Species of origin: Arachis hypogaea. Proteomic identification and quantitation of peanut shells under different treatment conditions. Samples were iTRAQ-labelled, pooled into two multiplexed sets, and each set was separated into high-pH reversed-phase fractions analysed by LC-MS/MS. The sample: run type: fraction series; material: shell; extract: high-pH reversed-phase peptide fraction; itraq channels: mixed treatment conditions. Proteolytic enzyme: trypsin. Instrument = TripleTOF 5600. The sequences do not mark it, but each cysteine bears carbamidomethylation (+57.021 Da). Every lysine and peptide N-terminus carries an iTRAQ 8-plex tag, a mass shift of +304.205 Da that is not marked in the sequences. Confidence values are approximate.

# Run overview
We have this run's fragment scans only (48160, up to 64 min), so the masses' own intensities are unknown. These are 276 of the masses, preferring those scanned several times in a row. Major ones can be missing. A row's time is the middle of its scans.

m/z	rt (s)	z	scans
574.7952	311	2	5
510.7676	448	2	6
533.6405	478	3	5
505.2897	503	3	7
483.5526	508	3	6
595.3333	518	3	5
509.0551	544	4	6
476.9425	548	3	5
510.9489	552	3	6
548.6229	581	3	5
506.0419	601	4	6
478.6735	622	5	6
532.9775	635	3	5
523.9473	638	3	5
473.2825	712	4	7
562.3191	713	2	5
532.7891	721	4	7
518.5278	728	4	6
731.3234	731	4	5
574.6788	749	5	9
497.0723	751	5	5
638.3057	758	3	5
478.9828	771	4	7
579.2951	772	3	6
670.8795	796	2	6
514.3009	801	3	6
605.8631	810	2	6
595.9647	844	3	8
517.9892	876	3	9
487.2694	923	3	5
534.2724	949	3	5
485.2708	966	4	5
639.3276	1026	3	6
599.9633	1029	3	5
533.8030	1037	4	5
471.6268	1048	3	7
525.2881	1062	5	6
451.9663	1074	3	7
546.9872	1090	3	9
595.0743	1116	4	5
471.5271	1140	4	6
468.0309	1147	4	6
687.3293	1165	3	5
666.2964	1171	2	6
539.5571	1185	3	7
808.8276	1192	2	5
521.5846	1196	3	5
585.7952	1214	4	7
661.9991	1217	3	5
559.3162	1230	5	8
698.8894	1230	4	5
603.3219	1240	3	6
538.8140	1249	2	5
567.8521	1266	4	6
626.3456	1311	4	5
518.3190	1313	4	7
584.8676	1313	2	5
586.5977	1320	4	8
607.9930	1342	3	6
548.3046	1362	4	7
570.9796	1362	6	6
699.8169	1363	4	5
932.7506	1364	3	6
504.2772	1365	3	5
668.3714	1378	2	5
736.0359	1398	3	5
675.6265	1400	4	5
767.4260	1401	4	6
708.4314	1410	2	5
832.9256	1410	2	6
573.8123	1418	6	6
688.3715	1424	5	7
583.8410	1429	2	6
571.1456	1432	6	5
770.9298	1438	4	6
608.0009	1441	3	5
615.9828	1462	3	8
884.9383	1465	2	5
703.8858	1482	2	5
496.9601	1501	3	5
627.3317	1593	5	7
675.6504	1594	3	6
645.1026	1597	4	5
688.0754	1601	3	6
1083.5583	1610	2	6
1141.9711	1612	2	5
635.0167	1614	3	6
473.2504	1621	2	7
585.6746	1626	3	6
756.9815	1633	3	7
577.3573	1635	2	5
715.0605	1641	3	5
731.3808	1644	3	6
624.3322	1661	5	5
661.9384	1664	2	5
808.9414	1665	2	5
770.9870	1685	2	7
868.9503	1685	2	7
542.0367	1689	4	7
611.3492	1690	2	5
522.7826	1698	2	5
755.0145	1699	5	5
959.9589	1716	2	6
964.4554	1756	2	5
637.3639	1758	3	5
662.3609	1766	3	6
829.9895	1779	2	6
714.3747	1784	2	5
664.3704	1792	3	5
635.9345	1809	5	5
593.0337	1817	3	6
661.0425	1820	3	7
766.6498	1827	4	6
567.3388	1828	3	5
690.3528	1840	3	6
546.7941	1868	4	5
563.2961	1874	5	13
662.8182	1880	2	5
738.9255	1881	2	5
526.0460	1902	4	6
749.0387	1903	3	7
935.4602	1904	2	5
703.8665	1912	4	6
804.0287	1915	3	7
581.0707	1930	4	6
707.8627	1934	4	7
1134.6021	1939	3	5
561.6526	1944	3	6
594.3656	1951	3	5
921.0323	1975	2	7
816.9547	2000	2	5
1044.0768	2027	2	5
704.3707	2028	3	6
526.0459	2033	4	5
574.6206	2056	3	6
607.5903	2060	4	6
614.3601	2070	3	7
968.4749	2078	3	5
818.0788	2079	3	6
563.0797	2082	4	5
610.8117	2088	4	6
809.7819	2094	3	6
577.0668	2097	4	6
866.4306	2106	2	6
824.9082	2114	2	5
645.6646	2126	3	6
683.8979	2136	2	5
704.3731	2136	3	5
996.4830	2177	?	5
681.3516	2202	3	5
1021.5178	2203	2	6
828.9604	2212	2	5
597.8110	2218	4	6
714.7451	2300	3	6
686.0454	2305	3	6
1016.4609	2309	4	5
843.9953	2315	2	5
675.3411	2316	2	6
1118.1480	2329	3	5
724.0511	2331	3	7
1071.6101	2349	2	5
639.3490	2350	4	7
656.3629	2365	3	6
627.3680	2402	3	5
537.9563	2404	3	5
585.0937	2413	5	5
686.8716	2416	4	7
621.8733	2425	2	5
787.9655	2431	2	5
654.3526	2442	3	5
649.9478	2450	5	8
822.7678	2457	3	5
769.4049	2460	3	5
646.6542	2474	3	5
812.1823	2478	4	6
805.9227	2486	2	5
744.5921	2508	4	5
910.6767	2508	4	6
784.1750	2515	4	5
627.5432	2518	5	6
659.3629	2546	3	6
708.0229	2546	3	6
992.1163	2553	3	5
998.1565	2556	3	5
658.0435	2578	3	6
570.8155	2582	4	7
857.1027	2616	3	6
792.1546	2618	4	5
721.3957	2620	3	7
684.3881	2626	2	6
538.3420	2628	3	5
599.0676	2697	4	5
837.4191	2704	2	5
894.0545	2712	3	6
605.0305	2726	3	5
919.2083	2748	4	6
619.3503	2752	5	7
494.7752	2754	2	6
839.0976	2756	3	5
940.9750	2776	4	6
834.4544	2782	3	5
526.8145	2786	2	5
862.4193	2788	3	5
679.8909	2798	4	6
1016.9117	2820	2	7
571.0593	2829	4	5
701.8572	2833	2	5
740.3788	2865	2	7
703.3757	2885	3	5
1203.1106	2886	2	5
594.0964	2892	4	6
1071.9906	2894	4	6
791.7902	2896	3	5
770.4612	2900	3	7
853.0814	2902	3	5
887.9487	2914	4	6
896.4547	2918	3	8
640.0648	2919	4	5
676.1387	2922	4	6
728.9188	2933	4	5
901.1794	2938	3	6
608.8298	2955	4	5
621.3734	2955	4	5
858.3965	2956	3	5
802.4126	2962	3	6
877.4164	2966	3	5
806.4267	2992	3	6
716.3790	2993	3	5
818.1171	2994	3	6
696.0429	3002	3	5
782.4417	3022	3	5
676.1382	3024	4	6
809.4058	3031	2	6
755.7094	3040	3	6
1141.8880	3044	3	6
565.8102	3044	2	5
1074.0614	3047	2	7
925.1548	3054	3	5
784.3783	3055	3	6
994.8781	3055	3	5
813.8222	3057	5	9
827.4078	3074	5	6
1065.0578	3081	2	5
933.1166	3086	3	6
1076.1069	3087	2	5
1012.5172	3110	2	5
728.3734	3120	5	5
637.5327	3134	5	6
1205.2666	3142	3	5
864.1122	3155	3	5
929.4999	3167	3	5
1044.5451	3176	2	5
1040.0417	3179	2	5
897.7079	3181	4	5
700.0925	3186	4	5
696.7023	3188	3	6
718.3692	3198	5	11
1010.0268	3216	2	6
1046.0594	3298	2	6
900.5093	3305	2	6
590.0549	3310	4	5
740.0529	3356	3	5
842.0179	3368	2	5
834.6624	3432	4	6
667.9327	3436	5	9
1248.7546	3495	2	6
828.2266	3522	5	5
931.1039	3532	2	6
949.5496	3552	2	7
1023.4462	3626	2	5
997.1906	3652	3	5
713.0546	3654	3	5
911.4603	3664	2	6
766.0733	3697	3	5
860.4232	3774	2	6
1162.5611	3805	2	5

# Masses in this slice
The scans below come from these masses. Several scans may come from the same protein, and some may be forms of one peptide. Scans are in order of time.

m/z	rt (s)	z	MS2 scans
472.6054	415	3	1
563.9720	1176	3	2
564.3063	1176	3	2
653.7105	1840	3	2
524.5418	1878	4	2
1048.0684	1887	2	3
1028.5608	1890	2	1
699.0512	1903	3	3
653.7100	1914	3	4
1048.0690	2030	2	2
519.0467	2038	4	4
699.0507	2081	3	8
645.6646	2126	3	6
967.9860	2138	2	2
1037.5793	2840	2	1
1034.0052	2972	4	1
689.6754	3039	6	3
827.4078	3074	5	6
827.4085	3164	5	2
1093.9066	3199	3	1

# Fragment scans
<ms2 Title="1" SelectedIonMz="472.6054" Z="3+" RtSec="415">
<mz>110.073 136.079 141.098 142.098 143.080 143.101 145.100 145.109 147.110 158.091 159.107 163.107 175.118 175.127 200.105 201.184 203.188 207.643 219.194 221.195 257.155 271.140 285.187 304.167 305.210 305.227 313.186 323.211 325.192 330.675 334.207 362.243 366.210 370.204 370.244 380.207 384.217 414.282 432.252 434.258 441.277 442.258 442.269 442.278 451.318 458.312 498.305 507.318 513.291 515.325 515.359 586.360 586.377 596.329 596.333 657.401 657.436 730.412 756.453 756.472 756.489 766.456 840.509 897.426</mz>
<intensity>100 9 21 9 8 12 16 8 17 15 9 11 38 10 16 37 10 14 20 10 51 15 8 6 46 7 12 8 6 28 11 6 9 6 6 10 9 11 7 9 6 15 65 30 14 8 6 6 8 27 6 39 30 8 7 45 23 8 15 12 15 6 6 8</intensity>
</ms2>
Candidate sequences: {"HAM[Oxidation]VAAGALVR": "99%"}
Assigned peaks:
110.07 → imm H
442.27 → b1
257.16 → b2(2+)
305.21 → intact tag
657.40 → y7
586.36 → y6
175.12 → y1
330.68 → b3(2+)
515.33 → y5
158.09 → y1-17
271.14 → internal AAGA
756.47 → y8
313.19 → internal AGAL
414.28 → a1
380.21 → b4(2+)
458.31 → y4
143.08 → internal AA
370.24 → y3-17
498.31 → y5-17
441.28 → y4-17

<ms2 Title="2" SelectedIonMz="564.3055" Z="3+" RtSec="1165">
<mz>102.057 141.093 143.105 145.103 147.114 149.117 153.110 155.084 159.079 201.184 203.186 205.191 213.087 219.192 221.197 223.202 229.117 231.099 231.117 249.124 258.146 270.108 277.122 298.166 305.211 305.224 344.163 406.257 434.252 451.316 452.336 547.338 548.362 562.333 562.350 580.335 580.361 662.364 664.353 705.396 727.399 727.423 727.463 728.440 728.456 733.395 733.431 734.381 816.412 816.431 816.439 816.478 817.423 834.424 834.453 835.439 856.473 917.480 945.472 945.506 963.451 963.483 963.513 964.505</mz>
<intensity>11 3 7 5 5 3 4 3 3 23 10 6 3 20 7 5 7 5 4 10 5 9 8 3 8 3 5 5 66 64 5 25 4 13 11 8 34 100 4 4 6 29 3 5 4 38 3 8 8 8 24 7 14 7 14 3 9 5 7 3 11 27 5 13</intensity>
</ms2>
Candidate sequences: {"ELDATEFEK via the M+1 peak": "99%"}
Assigned peaks:
662.36 → b3
434.25 → b1
451.32 → y1
733.40 → b4
580.36 → y2
727.42 → y3
963.48 → b6
547.34 → b2
816.44 → b5-18
834.45 → b5
562.35 → y2-18
856.47 → y4
305.21 → intact tag
229.12 → internal LD
945.47 → b6-18
406.26 → a1

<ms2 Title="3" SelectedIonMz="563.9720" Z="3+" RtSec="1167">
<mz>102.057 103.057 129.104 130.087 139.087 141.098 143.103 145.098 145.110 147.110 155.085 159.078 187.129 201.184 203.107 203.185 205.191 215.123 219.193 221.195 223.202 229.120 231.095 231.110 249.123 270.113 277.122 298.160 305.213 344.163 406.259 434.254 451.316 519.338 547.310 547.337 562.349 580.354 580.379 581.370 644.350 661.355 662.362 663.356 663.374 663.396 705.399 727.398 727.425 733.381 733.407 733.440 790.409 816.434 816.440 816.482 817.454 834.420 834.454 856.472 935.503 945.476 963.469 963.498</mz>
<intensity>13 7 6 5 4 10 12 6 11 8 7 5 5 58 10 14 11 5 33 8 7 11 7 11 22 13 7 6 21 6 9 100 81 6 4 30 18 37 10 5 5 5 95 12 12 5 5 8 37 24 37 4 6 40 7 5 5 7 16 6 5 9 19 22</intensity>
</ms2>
Candidate sequences: {"ELDATEFEK": "99%"}
Assigned peaks:
434.25 → b1
662.36 → b3
451.32 → y1
733.41 → b4
580.35 → y2
727.43 → y3
547.34 → b2
963.50 → b6
305.21 → intact tag
562.35 → y2-18
834.45 → b5
406.26 → a1
945.48 → b6-18
816.44 → b5-18
231.10 → internal TE
856.47 → y4
519.34 → a2
644.35 → b3-18

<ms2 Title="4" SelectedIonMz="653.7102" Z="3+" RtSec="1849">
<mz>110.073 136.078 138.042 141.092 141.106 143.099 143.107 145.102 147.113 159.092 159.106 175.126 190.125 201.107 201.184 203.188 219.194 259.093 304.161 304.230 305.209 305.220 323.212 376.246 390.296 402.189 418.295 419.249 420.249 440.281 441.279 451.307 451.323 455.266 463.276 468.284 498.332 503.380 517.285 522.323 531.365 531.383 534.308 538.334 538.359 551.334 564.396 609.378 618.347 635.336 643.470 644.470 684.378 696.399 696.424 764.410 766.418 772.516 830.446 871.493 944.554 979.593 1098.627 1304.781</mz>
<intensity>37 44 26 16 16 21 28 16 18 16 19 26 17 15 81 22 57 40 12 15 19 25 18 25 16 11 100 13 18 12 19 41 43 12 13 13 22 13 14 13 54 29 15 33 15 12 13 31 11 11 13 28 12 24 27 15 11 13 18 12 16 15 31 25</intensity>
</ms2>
Candidate sequences: {"LILQGDATFSASK": "99%"}
Assigned peaks:
418.30 → b1
451.32 → y1
609.38 → y3
1098.63 → b8-18
531.38 → b2
644.47 → b3
696.42 → y4
390.30 → a1
944.55 → b6
538.36 → y2
772.52 → b4
503.38 → a2

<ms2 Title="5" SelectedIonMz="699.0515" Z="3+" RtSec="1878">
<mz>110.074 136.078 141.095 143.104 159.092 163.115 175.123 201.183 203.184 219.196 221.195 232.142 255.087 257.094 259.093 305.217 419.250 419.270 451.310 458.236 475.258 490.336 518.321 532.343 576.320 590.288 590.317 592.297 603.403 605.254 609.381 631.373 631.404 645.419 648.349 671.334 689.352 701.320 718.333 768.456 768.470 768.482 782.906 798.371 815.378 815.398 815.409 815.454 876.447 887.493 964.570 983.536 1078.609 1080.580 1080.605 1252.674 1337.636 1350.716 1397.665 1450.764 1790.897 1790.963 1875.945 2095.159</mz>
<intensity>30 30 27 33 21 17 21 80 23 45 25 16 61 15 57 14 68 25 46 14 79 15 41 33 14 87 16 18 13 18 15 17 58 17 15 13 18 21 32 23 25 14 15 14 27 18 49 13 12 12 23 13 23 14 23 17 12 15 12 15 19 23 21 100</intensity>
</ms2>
Candidate sequences: {"NLILQGDATFSASK, carrying a sodium ion in place of a proton (+21.982 Da) at an undetermined site": "40%"}
Assigned peaks:
2095.16 → p
419.25 → b1
451.31 → y1
532.34 → b2
1080.61 → b7
645.42 → b3
1252.67 → b9
1450.76 → y11
609.38 → y3
1337.64 → y10

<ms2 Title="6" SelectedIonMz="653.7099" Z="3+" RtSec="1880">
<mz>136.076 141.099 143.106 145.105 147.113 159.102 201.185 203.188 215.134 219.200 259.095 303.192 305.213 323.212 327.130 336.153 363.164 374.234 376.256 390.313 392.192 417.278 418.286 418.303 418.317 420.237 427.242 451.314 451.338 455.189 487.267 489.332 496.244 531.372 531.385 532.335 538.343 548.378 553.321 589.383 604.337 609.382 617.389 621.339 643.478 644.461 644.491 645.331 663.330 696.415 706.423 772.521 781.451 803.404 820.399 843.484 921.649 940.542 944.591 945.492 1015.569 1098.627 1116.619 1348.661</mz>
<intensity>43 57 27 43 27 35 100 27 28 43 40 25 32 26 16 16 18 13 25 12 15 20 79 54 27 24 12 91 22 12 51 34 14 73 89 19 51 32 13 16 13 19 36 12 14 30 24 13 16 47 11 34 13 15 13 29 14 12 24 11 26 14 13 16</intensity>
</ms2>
Same precursor as scan 4. Recurring here: that scan's b1, b2, b3, b4, y1, y3 and y4.
Candidate sequences: {"LILQGDATFSASK": "99%"}
Assigned peaks:
451.31 → y1
531.39 → b2
418.30 → b1
538.34 → y2
696.42 → y4
772.52 → b4
305.21 → intact tag
644.46 → b3
843.48 → y5
1015.57 → y7
944.59 → b6
609.38 → y3
336.15 → internal TFS
1098.63 → b8-18

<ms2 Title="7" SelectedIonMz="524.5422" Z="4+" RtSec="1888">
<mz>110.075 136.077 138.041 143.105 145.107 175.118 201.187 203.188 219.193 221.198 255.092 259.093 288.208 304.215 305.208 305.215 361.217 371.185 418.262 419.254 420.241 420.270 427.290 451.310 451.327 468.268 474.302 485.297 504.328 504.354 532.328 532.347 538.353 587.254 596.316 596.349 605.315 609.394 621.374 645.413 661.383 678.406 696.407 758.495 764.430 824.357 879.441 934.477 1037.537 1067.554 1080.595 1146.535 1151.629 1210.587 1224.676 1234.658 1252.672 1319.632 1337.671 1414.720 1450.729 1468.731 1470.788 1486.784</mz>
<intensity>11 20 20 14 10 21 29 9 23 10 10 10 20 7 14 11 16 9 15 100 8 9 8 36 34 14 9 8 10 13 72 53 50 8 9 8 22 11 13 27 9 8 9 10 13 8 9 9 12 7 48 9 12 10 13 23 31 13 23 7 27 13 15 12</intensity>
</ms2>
Against scan 4, this peptide measures about 136.03 Da heavier. Recurring here: that scan's y2, y3 and y4. Moved by the same mass: scan 4's b6 to 1080.60 (b7 here).
Candidate sequences: {"NLILQGDATFSASK + a sodium ion in place of a proton (+21.982 Da) (site open)": "90%"}
Assigned peaks:
419.25 → b1
532.35 → b2
538.35 → y2
1080.60 → b7
451.31 → y1
1252.67 → b9
1450.73 → y11
645.41 → b3
1234.66 → b9-18
1337.67 → y10
605.32 → y9(2+)
1319.63 → y10-18
504.35 → a2
1224.68 → a9
1486.78 → b11
1151.63 → b8
609.39 → y3
758.50 → b4
696.41 → y4
678.41 → y4-18

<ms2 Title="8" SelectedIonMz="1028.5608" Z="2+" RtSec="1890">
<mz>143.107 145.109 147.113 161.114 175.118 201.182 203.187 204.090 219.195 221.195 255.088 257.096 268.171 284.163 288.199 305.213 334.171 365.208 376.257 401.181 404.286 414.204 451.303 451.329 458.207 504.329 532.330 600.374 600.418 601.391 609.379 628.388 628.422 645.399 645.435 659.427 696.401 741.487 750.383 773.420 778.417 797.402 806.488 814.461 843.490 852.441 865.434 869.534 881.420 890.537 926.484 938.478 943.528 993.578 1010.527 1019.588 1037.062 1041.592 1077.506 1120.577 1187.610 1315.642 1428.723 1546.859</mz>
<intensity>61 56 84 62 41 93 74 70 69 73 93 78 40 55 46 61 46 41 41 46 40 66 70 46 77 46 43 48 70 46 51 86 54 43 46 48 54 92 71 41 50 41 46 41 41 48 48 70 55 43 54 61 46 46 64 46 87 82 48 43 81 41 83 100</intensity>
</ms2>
Candidate sequences: not identified

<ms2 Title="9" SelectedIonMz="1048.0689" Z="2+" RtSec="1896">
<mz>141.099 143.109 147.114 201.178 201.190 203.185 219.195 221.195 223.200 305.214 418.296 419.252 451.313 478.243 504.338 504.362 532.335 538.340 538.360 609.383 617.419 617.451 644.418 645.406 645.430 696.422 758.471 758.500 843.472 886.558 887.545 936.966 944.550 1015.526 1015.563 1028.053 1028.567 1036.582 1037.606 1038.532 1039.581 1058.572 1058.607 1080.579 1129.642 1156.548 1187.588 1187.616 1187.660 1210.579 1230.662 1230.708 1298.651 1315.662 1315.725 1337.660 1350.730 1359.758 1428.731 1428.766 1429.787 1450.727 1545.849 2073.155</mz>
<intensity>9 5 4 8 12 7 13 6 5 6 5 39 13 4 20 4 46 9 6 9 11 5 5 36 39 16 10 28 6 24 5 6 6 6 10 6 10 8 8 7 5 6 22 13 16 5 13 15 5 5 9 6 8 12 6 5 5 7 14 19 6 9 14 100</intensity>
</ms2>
The same neutral mass as scan 7, in a different charge state and at about the same time. Recurring here: that scan's b4, b7, y1, y2, y3, y4, y10 and y11.
Candidate sequences: {"NLILQGDATFSASK with a sodium ion in place of a proton (+21.982 Da); the site is not settled": "90%"}
Assigned peaks:
532.34 → b2
419.25 → b1
645.43 → b3
758.50 → b4
886.56 → b5
504.34 → a2
696.42 → y4
1080.58 → b7
451.31 → y1
617.42 → a3
1015.56 → y7
609.38 → y3
1450.73 → y11
538.34 → y2
843.47 → y5
1337.66 → y10
1039.58 → p-17(2+)

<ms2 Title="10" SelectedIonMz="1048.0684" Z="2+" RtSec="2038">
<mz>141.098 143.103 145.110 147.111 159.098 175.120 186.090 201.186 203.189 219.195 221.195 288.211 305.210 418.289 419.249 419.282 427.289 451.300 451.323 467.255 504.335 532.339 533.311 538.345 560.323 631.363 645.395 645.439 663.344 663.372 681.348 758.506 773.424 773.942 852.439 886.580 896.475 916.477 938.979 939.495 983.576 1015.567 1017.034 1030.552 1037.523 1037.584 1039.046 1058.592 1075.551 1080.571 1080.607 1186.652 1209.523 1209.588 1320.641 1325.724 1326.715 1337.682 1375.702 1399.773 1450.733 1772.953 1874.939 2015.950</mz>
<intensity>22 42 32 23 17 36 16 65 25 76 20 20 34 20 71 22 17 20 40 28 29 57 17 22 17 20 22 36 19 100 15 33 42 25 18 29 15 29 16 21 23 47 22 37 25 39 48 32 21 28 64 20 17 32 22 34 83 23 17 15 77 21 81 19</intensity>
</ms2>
The same precursor as scan 9, but 2 min later. Recurring here: that scan's b1, b2, b4, y1, y2, y7, y10 and y11.
Candidate sequences: {"NLILQGDATFSASK with a sodium ion in place of a proton (+21.982 Da) (unlocalised)": "90%"}
Assigned peaks:
1450.73 → y11
419.25 → b1
1080.61 → b7
532.34 → b2
1015.57 → y7
773.42 → y12-18(2+)
451.32 → y1
305.21 → intact tag
758.51 → b4
1209.59 → y9
504.34 → a2
886.58 → b5
1337.68 → y10
538.35 → y2
1320.64 → y10-17
1399.77 → b10

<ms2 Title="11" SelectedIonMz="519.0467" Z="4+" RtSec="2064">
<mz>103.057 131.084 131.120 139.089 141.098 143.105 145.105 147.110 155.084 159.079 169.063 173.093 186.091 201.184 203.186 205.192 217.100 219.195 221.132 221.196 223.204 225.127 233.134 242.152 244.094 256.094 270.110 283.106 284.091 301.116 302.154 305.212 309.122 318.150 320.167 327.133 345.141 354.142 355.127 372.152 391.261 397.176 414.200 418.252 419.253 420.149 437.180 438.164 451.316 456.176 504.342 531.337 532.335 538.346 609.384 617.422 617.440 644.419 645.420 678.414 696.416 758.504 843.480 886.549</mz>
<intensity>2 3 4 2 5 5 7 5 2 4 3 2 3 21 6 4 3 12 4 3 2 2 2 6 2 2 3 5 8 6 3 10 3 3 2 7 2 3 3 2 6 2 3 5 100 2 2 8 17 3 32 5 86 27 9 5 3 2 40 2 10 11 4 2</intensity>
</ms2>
Compared with scan 10, the neutral mass is about 21.96 Da lighter. Shared peaks include that scan's b1, b2, b4, y1 and y2.
Candidate sequences: {"NLILQGDATFSASK": "99%"}
Assigned peaks:
419.25 → b1
532.34 → b2
645.42 → b3
504.34 → a2
538.35 → y2
451.32 → y1
758.50 → b4
305.21 → intact tag
696.42 → y4
609.38 → y3
391.26 → a1
617.42 → a3
843.48 → y5
345.14 → internal GDAT
372.15 → internal QGDA

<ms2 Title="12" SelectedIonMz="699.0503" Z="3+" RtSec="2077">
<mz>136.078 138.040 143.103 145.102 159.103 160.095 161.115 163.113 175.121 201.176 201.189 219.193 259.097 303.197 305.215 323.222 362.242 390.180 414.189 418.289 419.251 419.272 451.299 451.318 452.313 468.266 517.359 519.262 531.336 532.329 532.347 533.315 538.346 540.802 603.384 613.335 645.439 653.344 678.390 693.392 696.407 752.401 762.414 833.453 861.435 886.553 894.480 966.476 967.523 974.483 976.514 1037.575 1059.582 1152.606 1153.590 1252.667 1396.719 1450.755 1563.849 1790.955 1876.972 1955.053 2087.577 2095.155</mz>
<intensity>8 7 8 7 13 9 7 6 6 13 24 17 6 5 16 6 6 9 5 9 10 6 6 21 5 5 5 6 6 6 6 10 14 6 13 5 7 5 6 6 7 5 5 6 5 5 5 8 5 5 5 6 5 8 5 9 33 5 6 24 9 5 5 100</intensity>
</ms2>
Candidate sequences: {"NLILQGDATFSASK and a sodium ion in place of a proton (+21.982 Da), position not fixed by the fragments": "40%"}
Assigned peaks:
2095.16 → p
451.32 → y1
538.35 → y2
419.25 → b1
1252.67 → b9
696.41 → y4
1563.85 → y12
678.39 → y4-18
532.35 → b2
693.39 → p-17(3+)
1450.76 → y11
886.55 → b5

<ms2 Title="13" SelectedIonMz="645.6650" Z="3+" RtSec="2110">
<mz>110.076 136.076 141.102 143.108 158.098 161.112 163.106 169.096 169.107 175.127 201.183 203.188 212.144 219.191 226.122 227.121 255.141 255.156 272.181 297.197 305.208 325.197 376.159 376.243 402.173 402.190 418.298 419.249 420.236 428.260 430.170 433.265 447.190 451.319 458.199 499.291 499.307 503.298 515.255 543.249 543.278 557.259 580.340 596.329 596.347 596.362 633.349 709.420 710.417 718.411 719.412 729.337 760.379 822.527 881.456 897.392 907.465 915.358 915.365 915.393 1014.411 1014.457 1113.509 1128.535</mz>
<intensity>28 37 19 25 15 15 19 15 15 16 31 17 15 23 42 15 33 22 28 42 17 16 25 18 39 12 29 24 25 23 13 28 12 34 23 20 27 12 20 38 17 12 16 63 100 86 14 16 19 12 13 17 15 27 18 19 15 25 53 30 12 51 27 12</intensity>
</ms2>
Candidate sequences: unassigned

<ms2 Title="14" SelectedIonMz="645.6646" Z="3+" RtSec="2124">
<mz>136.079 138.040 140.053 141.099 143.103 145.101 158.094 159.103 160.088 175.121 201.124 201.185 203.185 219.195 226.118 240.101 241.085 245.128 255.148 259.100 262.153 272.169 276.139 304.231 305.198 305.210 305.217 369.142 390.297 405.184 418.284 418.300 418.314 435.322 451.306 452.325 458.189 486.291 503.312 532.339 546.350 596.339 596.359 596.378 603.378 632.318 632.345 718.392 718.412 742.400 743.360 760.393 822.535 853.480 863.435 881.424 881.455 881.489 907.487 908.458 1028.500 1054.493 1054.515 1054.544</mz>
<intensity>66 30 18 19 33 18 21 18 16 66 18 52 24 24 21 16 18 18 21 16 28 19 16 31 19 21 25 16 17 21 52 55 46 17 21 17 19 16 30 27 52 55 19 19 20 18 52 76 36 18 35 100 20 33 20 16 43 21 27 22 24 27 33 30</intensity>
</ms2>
Candidate sequences: {"LQGN[Deamidated]YFFQEQLSR": "99%"}
Assigned peaks:
760.39 → y6
175.12 → y1
136.08 → imm Y
418.30 → b1
546.35 → b2
632.35 → y5
881.46 → b5
718.41 → b4
743.36 → y6-17
853.48 → a5
1054.54 → y8
262.15 → y2
907.49 → y7
305.22 → intact tag
158.09 → y1-17
603.38 → b3
742.40 → y6-18
245.13 → y2-17
390.30 → a1

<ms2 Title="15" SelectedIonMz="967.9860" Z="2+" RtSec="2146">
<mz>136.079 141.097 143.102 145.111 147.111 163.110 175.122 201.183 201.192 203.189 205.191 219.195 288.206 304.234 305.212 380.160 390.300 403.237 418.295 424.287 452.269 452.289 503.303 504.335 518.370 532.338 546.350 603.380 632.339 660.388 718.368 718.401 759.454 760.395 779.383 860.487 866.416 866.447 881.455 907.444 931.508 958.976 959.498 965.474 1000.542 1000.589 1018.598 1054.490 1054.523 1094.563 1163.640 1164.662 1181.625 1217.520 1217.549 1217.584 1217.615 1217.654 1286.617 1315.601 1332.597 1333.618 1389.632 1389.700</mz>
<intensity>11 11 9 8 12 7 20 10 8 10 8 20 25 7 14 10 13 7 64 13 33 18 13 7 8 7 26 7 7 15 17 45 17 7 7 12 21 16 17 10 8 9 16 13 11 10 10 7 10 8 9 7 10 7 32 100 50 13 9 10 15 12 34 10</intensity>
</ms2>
Same neutral mass as scan 14, in a different charge state and at about the same time. The peaks in common include scan 14's b1, b2, b3, b4, b5, y5, y6 and y8.
Candidate sequences: {"LQGN[Deamidated]YFFQEQLSR": "99%"}
Assigned peaks:
1217.58 → y9
418.30 → b1
718.40 → b4
1389.63 → y11
546.35 → b2
881.46 → b5
959.50 → p-17(2+)
1332.60 → y10
305.21 → intact tag
503.30 → y4
390.30 → a1
907.44 → y7
1054.52 → y8
1315.60 → y10-17
1286.62 → b8-17
958.98 → p-18(2+)
518.37 → a2
760.40 → y6
632.34 → y5
603.38 → b3

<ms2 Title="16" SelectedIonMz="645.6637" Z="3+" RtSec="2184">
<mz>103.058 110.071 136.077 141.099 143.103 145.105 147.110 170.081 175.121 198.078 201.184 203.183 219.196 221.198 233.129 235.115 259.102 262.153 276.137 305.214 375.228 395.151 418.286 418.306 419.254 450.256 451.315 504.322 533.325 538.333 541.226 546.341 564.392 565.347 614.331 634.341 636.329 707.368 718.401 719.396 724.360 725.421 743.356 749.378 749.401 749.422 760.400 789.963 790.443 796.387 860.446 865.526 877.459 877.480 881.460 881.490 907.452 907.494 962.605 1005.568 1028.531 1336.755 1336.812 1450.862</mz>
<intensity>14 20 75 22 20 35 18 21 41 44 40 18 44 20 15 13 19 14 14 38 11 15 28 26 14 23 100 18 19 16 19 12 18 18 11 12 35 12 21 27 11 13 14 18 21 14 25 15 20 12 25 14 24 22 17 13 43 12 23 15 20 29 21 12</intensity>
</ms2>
Same precursor as scan 14. Shared peaks include scan 14's b4, b5, y1, y2 and y6.
Candidate sequences: {"LQGN[Deamidated]YFFQEQLSR": "90%", "LQ[Deamidated]GNYFFQEQLSR": "10%"}
The doubt is over which residue is modified.
Assigned peaks (top candidate):
136.08 → imm Y
907.45 → y7
175.12 → y1
305.21 → intact tag
760.40 → y6
718.40 → b4
1028.53 → b6
881.46 → b5
743.36 → y6-17
262.15 → y2
375.23 → y3
614.33 → y5-18

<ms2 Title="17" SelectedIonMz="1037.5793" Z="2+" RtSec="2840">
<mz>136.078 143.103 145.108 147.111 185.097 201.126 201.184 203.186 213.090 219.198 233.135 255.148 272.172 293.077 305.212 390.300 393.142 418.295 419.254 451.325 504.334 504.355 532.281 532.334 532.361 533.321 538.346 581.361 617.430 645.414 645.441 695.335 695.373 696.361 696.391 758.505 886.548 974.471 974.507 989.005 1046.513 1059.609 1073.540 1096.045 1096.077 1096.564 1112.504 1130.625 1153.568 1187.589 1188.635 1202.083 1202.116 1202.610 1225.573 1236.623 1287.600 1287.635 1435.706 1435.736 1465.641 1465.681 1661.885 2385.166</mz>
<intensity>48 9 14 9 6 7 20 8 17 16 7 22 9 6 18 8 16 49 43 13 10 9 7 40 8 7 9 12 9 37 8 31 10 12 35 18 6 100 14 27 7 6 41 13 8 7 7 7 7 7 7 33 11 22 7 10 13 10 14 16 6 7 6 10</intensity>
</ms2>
Candidate sequences: {"NLILQGDATFSASK via the M+1 peak": "45%", "NLILQ[Deamidated]GDATFSASK": "35%"}
The extra dalton could be deamidation or an isotope peak.
Assigned peaks (top candidate):
419.25 → b1
532.33 → b2
645.41 → b3
305.21 → intact tag
758.51 → b4
451.33 → y1
504.33 → a2
538.35 → y2
617.43 → a3
886.55 → b5

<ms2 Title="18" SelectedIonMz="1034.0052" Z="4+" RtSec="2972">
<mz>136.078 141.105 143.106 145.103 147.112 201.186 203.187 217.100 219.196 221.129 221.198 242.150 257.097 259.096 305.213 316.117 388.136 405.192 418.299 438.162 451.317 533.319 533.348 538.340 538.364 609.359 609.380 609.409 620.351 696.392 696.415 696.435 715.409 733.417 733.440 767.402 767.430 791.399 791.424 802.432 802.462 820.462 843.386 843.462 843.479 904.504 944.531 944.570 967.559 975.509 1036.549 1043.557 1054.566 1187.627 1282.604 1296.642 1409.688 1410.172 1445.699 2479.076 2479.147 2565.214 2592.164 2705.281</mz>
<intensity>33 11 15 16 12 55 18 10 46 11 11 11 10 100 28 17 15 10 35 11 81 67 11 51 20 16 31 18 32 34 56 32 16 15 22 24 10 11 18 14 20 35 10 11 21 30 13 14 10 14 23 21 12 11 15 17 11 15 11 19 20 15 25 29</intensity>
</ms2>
Against scan 11, this peptide measures about 2059.83 Da heavier. Recurring here: that scan's y1, y2, y3, y4 and y5. Moved by the same mass: scan 11's b2 to 2592.16 (b19 here), b3 to 2705.28 (b20 here).
Candidate sequences: {"LDSLSFSYNNFEQDDERNLILQGDATFSASK": "99%"}
Assigned peaks:
451.32 → y1
533.32 → b2
696.42 → y4
538.34 → y2
418.30 → b1
820.46 → b5
136.08 → imm Y
620.35 → b3
609.38 → y3
2705.28 → b20
305.21 → intact tag
2592.16 → b19
1036.55 → b7-18
733.44 → b4
843.48 → y5
2479.15 → b18
802.46 → b5-18
944.53 → y6
1054.57 → b7
242.15 → internal LQ
1187.63 → y9
1445.70 → b10
1409.69 → b21(2+)
967.56 → b6

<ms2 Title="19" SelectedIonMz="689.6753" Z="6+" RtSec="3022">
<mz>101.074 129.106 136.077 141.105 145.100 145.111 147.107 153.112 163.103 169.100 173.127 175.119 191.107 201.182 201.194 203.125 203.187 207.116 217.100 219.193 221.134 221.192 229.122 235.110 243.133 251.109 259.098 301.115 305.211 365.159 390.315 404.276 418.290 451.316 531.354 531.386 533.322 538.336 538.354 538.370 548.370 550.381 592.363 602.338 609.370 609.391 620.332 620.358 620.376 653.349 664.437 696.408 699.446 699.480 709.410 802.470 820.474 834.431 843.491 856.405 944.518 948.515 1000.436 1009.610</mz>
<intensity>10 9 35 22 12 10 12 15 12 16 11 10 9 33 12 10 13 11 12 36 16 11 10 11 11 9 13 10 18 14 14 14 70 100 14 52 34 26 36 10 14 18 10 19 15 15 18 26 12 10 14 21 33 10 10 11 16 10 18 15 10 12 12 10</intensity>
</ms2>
The same neutral mass as scan 18, in a different charge state. Recurring here: scan 18's b2, b3, b5, y1, y3, y4, y5 and y6.
Candidate sequences: {"LDSLSFSYNNFEQDDERNLILQGDATFSASK": "90%"}
Assigned peaks:
451.32 → y1
418.29 → b1
538.35 → y2
136.08 → imm Y
533.32 → b2
620.36 → b3
696.41 → y4
602.34 → b3-18
843.49 → y5
305.21 → intact tag
820.47 → b5
609.39 → y3
802.47 → b5-18
592.36 → a3
944.52 → y6
301.12 → internal QGD

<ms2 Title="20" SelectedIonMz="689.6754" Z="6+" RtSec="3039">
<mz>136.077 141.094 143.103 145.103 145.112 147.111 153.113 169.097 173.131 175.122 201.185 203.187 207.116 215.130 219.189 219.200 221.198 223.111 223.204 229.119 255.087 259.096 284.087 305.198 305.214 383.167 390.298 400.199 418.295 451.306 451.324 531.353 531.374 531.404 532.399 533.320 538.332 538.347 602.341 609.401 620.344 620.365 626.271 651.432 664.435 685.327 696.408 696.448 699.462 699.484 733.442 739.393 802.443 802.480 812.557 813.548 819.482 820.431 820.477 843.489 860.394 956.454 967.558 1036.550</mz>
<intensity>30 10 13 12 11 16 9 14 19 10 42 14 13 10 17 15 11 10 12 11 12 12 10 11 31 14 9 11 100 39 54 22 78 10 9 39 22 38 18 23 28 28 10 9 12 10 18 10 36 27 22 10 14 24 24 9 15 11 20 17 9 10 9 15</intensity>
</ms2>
The same precursor as scan 19 and at about the same time. The peaks in common include that scan's b1, b2, b3, b5, y1, y2, y4 and y5.
Candidate sequences: {"LDSLSFSYNNFEQDDERNLILQGDATFSASK": "90%"}
Assigned peaks:
418.30 → b1
451.32 → y1
533.32 → b2
538.35 → y2
305.21 → intact tag
136.08 → imm Y
620.37 → b3
733.44 → b4
820.48 → b5
602.34 → b3-18
696.41 → y4
843.49 → y5
1036.55 → b7-18
305.20 → y3(2+)
967.56 → b6
390.30 → a1

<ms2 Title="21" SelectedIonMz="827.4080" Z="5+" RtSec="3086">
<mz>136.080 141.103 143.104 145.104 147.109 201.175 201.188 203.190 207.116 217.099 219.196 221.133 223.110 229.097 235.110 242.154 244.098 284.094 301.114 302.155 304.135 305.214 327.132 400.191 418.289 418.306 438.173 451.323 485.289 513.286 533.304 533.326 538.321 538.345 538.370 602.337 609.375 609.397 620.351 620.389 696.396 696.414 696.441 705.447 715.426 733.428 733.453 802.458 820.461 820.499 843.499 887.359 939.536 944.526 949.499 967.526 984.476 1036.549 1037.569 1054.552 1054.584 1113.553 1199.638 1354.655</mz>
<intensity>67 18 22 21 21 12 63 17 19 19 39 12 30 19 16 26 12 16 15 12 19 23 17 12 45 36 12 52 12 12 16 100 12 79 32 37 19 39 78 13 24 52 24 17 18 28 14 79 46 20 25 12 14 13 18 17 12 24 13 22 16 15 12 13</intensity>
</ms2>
The same neutral mass as scan 19, at another charge. The peaks in common include that scan's b3, b5, y1, y2, y3, y4, y5 and y6.
Candidate sequences: {"LDSLSFSYNNFEQDDERNLILQGDATFSASK": "90%"}
Assigned peaks:
533.33 → b2
802.46 → b5-18
538.35 → y2
620.35 → b3
696.41 → y4
451.32 → y1
820.46 → b5
418.29 → b1
609.40 → y3
602.34 → b3-18
733.43 → b4
843.50 → y5
1036.55 → b7-18
715.43 → b4-18
967.53 → b6
1054.58 → b7
301.11 → internal QGD
1113.55 → y8-17
939.54 → a6
944.53 → y6
400.19 → internal ERN
1199.64 → b8-18

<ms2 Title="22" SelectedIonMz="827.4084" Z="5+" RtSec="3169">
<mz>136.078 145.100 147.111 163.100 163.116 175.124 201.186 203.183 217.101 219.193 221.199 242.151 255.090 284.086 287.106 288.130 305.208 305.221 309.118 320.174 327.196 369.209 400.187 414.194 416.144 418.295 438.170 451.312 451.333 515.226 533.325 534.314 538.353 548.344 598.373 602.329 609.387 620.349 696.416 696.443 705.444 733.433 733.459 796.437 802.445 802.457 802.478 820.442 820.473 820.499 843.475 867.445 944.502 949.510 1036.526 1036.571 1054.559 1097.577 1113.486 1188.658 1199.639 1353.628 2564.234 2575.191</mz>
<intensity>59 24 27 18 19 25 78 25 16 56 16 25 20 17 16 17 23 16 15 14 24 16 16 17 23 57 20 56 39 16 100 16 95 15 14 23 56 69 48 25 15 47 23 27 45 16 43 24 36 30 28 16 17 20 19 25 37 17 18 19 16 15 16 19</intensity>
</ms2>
The same precursor as scan 21. The peaks in common include that scan's b2, b3, b4, b5, y1, y2, y3 and y4.
Candidate sequences: {"LDSLSFSYNNFEQDDERNLILQGDATFSASK": "90%"}
Assigned peaks:
533.33 → b2
538.35 → y2
620.35 → b3
136.08 → imm Y
418.30 → b1
609.39 → y3
451.31 → y1
696.42 → y4
733.43 → b4
1054.56 → b7
820.47 → b5
843.48 → y5
242.15 → internal LQ
1036.57 → b7-18
2575.19 → b19-17
414.19 → internal LQGD
802.46 → b5-18
1199.64 → b8-18
705.44 → a4

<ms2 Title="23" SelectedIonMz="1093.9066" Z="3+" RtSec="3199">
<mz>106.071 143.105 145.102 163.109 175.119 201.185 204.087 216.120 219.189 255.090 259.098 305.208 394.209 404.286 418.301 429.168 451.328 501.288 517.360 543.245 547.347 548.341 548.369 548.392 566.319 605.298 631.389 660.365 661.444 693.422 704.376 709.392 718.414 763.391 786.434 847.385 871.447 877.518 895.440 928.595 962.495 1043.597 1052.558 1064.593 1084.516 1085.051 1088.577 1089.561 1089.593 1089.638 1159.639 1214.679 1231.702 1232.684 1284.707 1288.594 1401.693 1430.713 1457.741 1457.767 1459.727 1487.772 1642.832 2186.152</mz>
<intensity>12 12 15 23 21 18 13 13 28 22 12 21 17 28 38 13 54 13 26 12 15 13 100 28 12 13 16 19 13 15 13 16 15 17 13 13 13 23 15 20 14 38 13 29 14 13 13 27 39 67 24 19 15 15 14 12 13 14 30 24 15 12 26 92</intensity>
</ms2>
Candidate sequences: {"VINSPIDNGADGIAFFIAAPDSEIPK": "90%"}
Assigned peaks:
548.37 → y2
1089.59 → y7
1043.60 → b7
1457.74 → b12
404.29 → b1
517.36 → b2
877.52 → y5
305.21 → intact tag
928.60 → b6
1214.68 → b9
1231.70 → y9
661.44 → y3

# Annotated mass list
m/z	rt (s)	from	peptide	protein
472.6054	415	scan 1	HAM[Oxidation]VAAGALVR	Uncharacterized protein (A0A444WRN4)
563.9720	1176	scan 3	ELDATEFEK	Uncharacterized protein (A0A444WRN4)
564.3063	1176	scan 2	ELDATEFEK via the M+1 peak	Uncharacterized protein (A0A444WRN4)
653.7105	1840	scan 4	LILQGDATFSASK	Alpha-methyl-mannoside-specific lectin (Q70DJ5)
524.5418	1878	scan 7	NLILQGDATFSASK and a sodium ion in place of a proton (+21.982 Da), position not fixed by the fragments	Alpha-methyl-mannoside-specific lectin (Q70DJ5)
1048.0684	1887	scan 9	NLILQGDATFSASK with a sodium ion in place of a proton (+21.982 Da) (unlocalised)	Alpha-methyl-mannoside-specific lectin (Q70DJ5)
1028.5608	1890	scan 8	unknown	-
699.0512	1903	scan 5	NLILQGDATFSASK with a sodium ion in place of a proton (+21.982 Da); the site is not settled (only a guess)	Alpha-methyl-mannoside-specific lectin (Q70DJ5), if the peptide is right
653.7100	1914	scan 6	LILQGDATFSASK	Alpha-methyl-mannoside-specific lectin (Q70DJ5)
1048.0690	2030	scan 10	NLILQGDATFSASK plus a sodium ion in place of a proton (+21.982 Da), site not determined	Alpha-methyl-mannoside-specific lectin (Q70DJ5)
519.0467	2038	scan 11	NLILQGDATFSASK	Alpha-methyl-mannoside-specific lectin (Q70DJ5)
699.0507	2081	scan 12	NLILQGDATFSASK plus a sodium ion in place of a proton (+21.982 Da), site not determined (only a guess)	Alpha-methyl-mannoside-specific lectin (Q70DJ5), if the peptide is right
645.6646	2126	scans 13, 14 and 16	LQGN[Deamidated]YFFQEQLSR	Uncharacterized protein (A0A444WRN4)
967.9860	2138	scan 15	LQGN[Deamidated]YFFQEQLSR	Uncharacterized protein (A0A444WRN4)
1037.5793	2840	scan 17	NLILQGDATFSASK via the M+1 peak (only a guess)	Alpha-methyl-mannoside-specific lectin (Q70DJ5), if the peptide is right
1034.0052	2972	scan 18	LDSLSFSYNNFEQDDERNLILQGDATFSASK	a variant or close relative of Alpha-methyl-mannoside-specific lectin (Q70DJ5)
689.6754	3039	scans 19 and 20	LDSLSFSYNNFEQDDERNLILQGDATFSASK	a variant or close relative of Alpha-methyl-mannoside-specific lectin (Q70DJ5)
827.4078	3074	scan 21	LDSLSFSYNNFEQDDERNLILQGDATFSASK	a variant or close relative of Alpha-methyl-mannoside-specific lectin (Q70DJ5)
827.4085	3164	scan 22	LDSLSFSYNNFEQDDERNLILQGDATFSASK	a variant or close relative of Alpha-methyl-mannoside-specific lectin (Q70DJ5)
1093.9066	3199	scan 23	VINSPIDNGADGIAFFIAAPDSEIPK	Alpha-methyl-mannoside-specific lectin (Q70DJ5)

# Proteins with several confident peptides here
- Scans 1, 2, 3, 14, 15 and 16: 3 peptides of Uncharacterized protein (Ahy_Scaffold1g106726, A0A444WRN4). These scans cover residues 29-41, 160-170 and 221-229 of its 261 residues.
- Scans 4, 6, 7, 9, 10, 11, 18, 19, 20, 21, 22 and 23: 4 peptides of Alpha-methyl-mannoside-specific lectin (Q70DJ5) or of its close relatives. Scans 5, 12 and 17 may belong here too.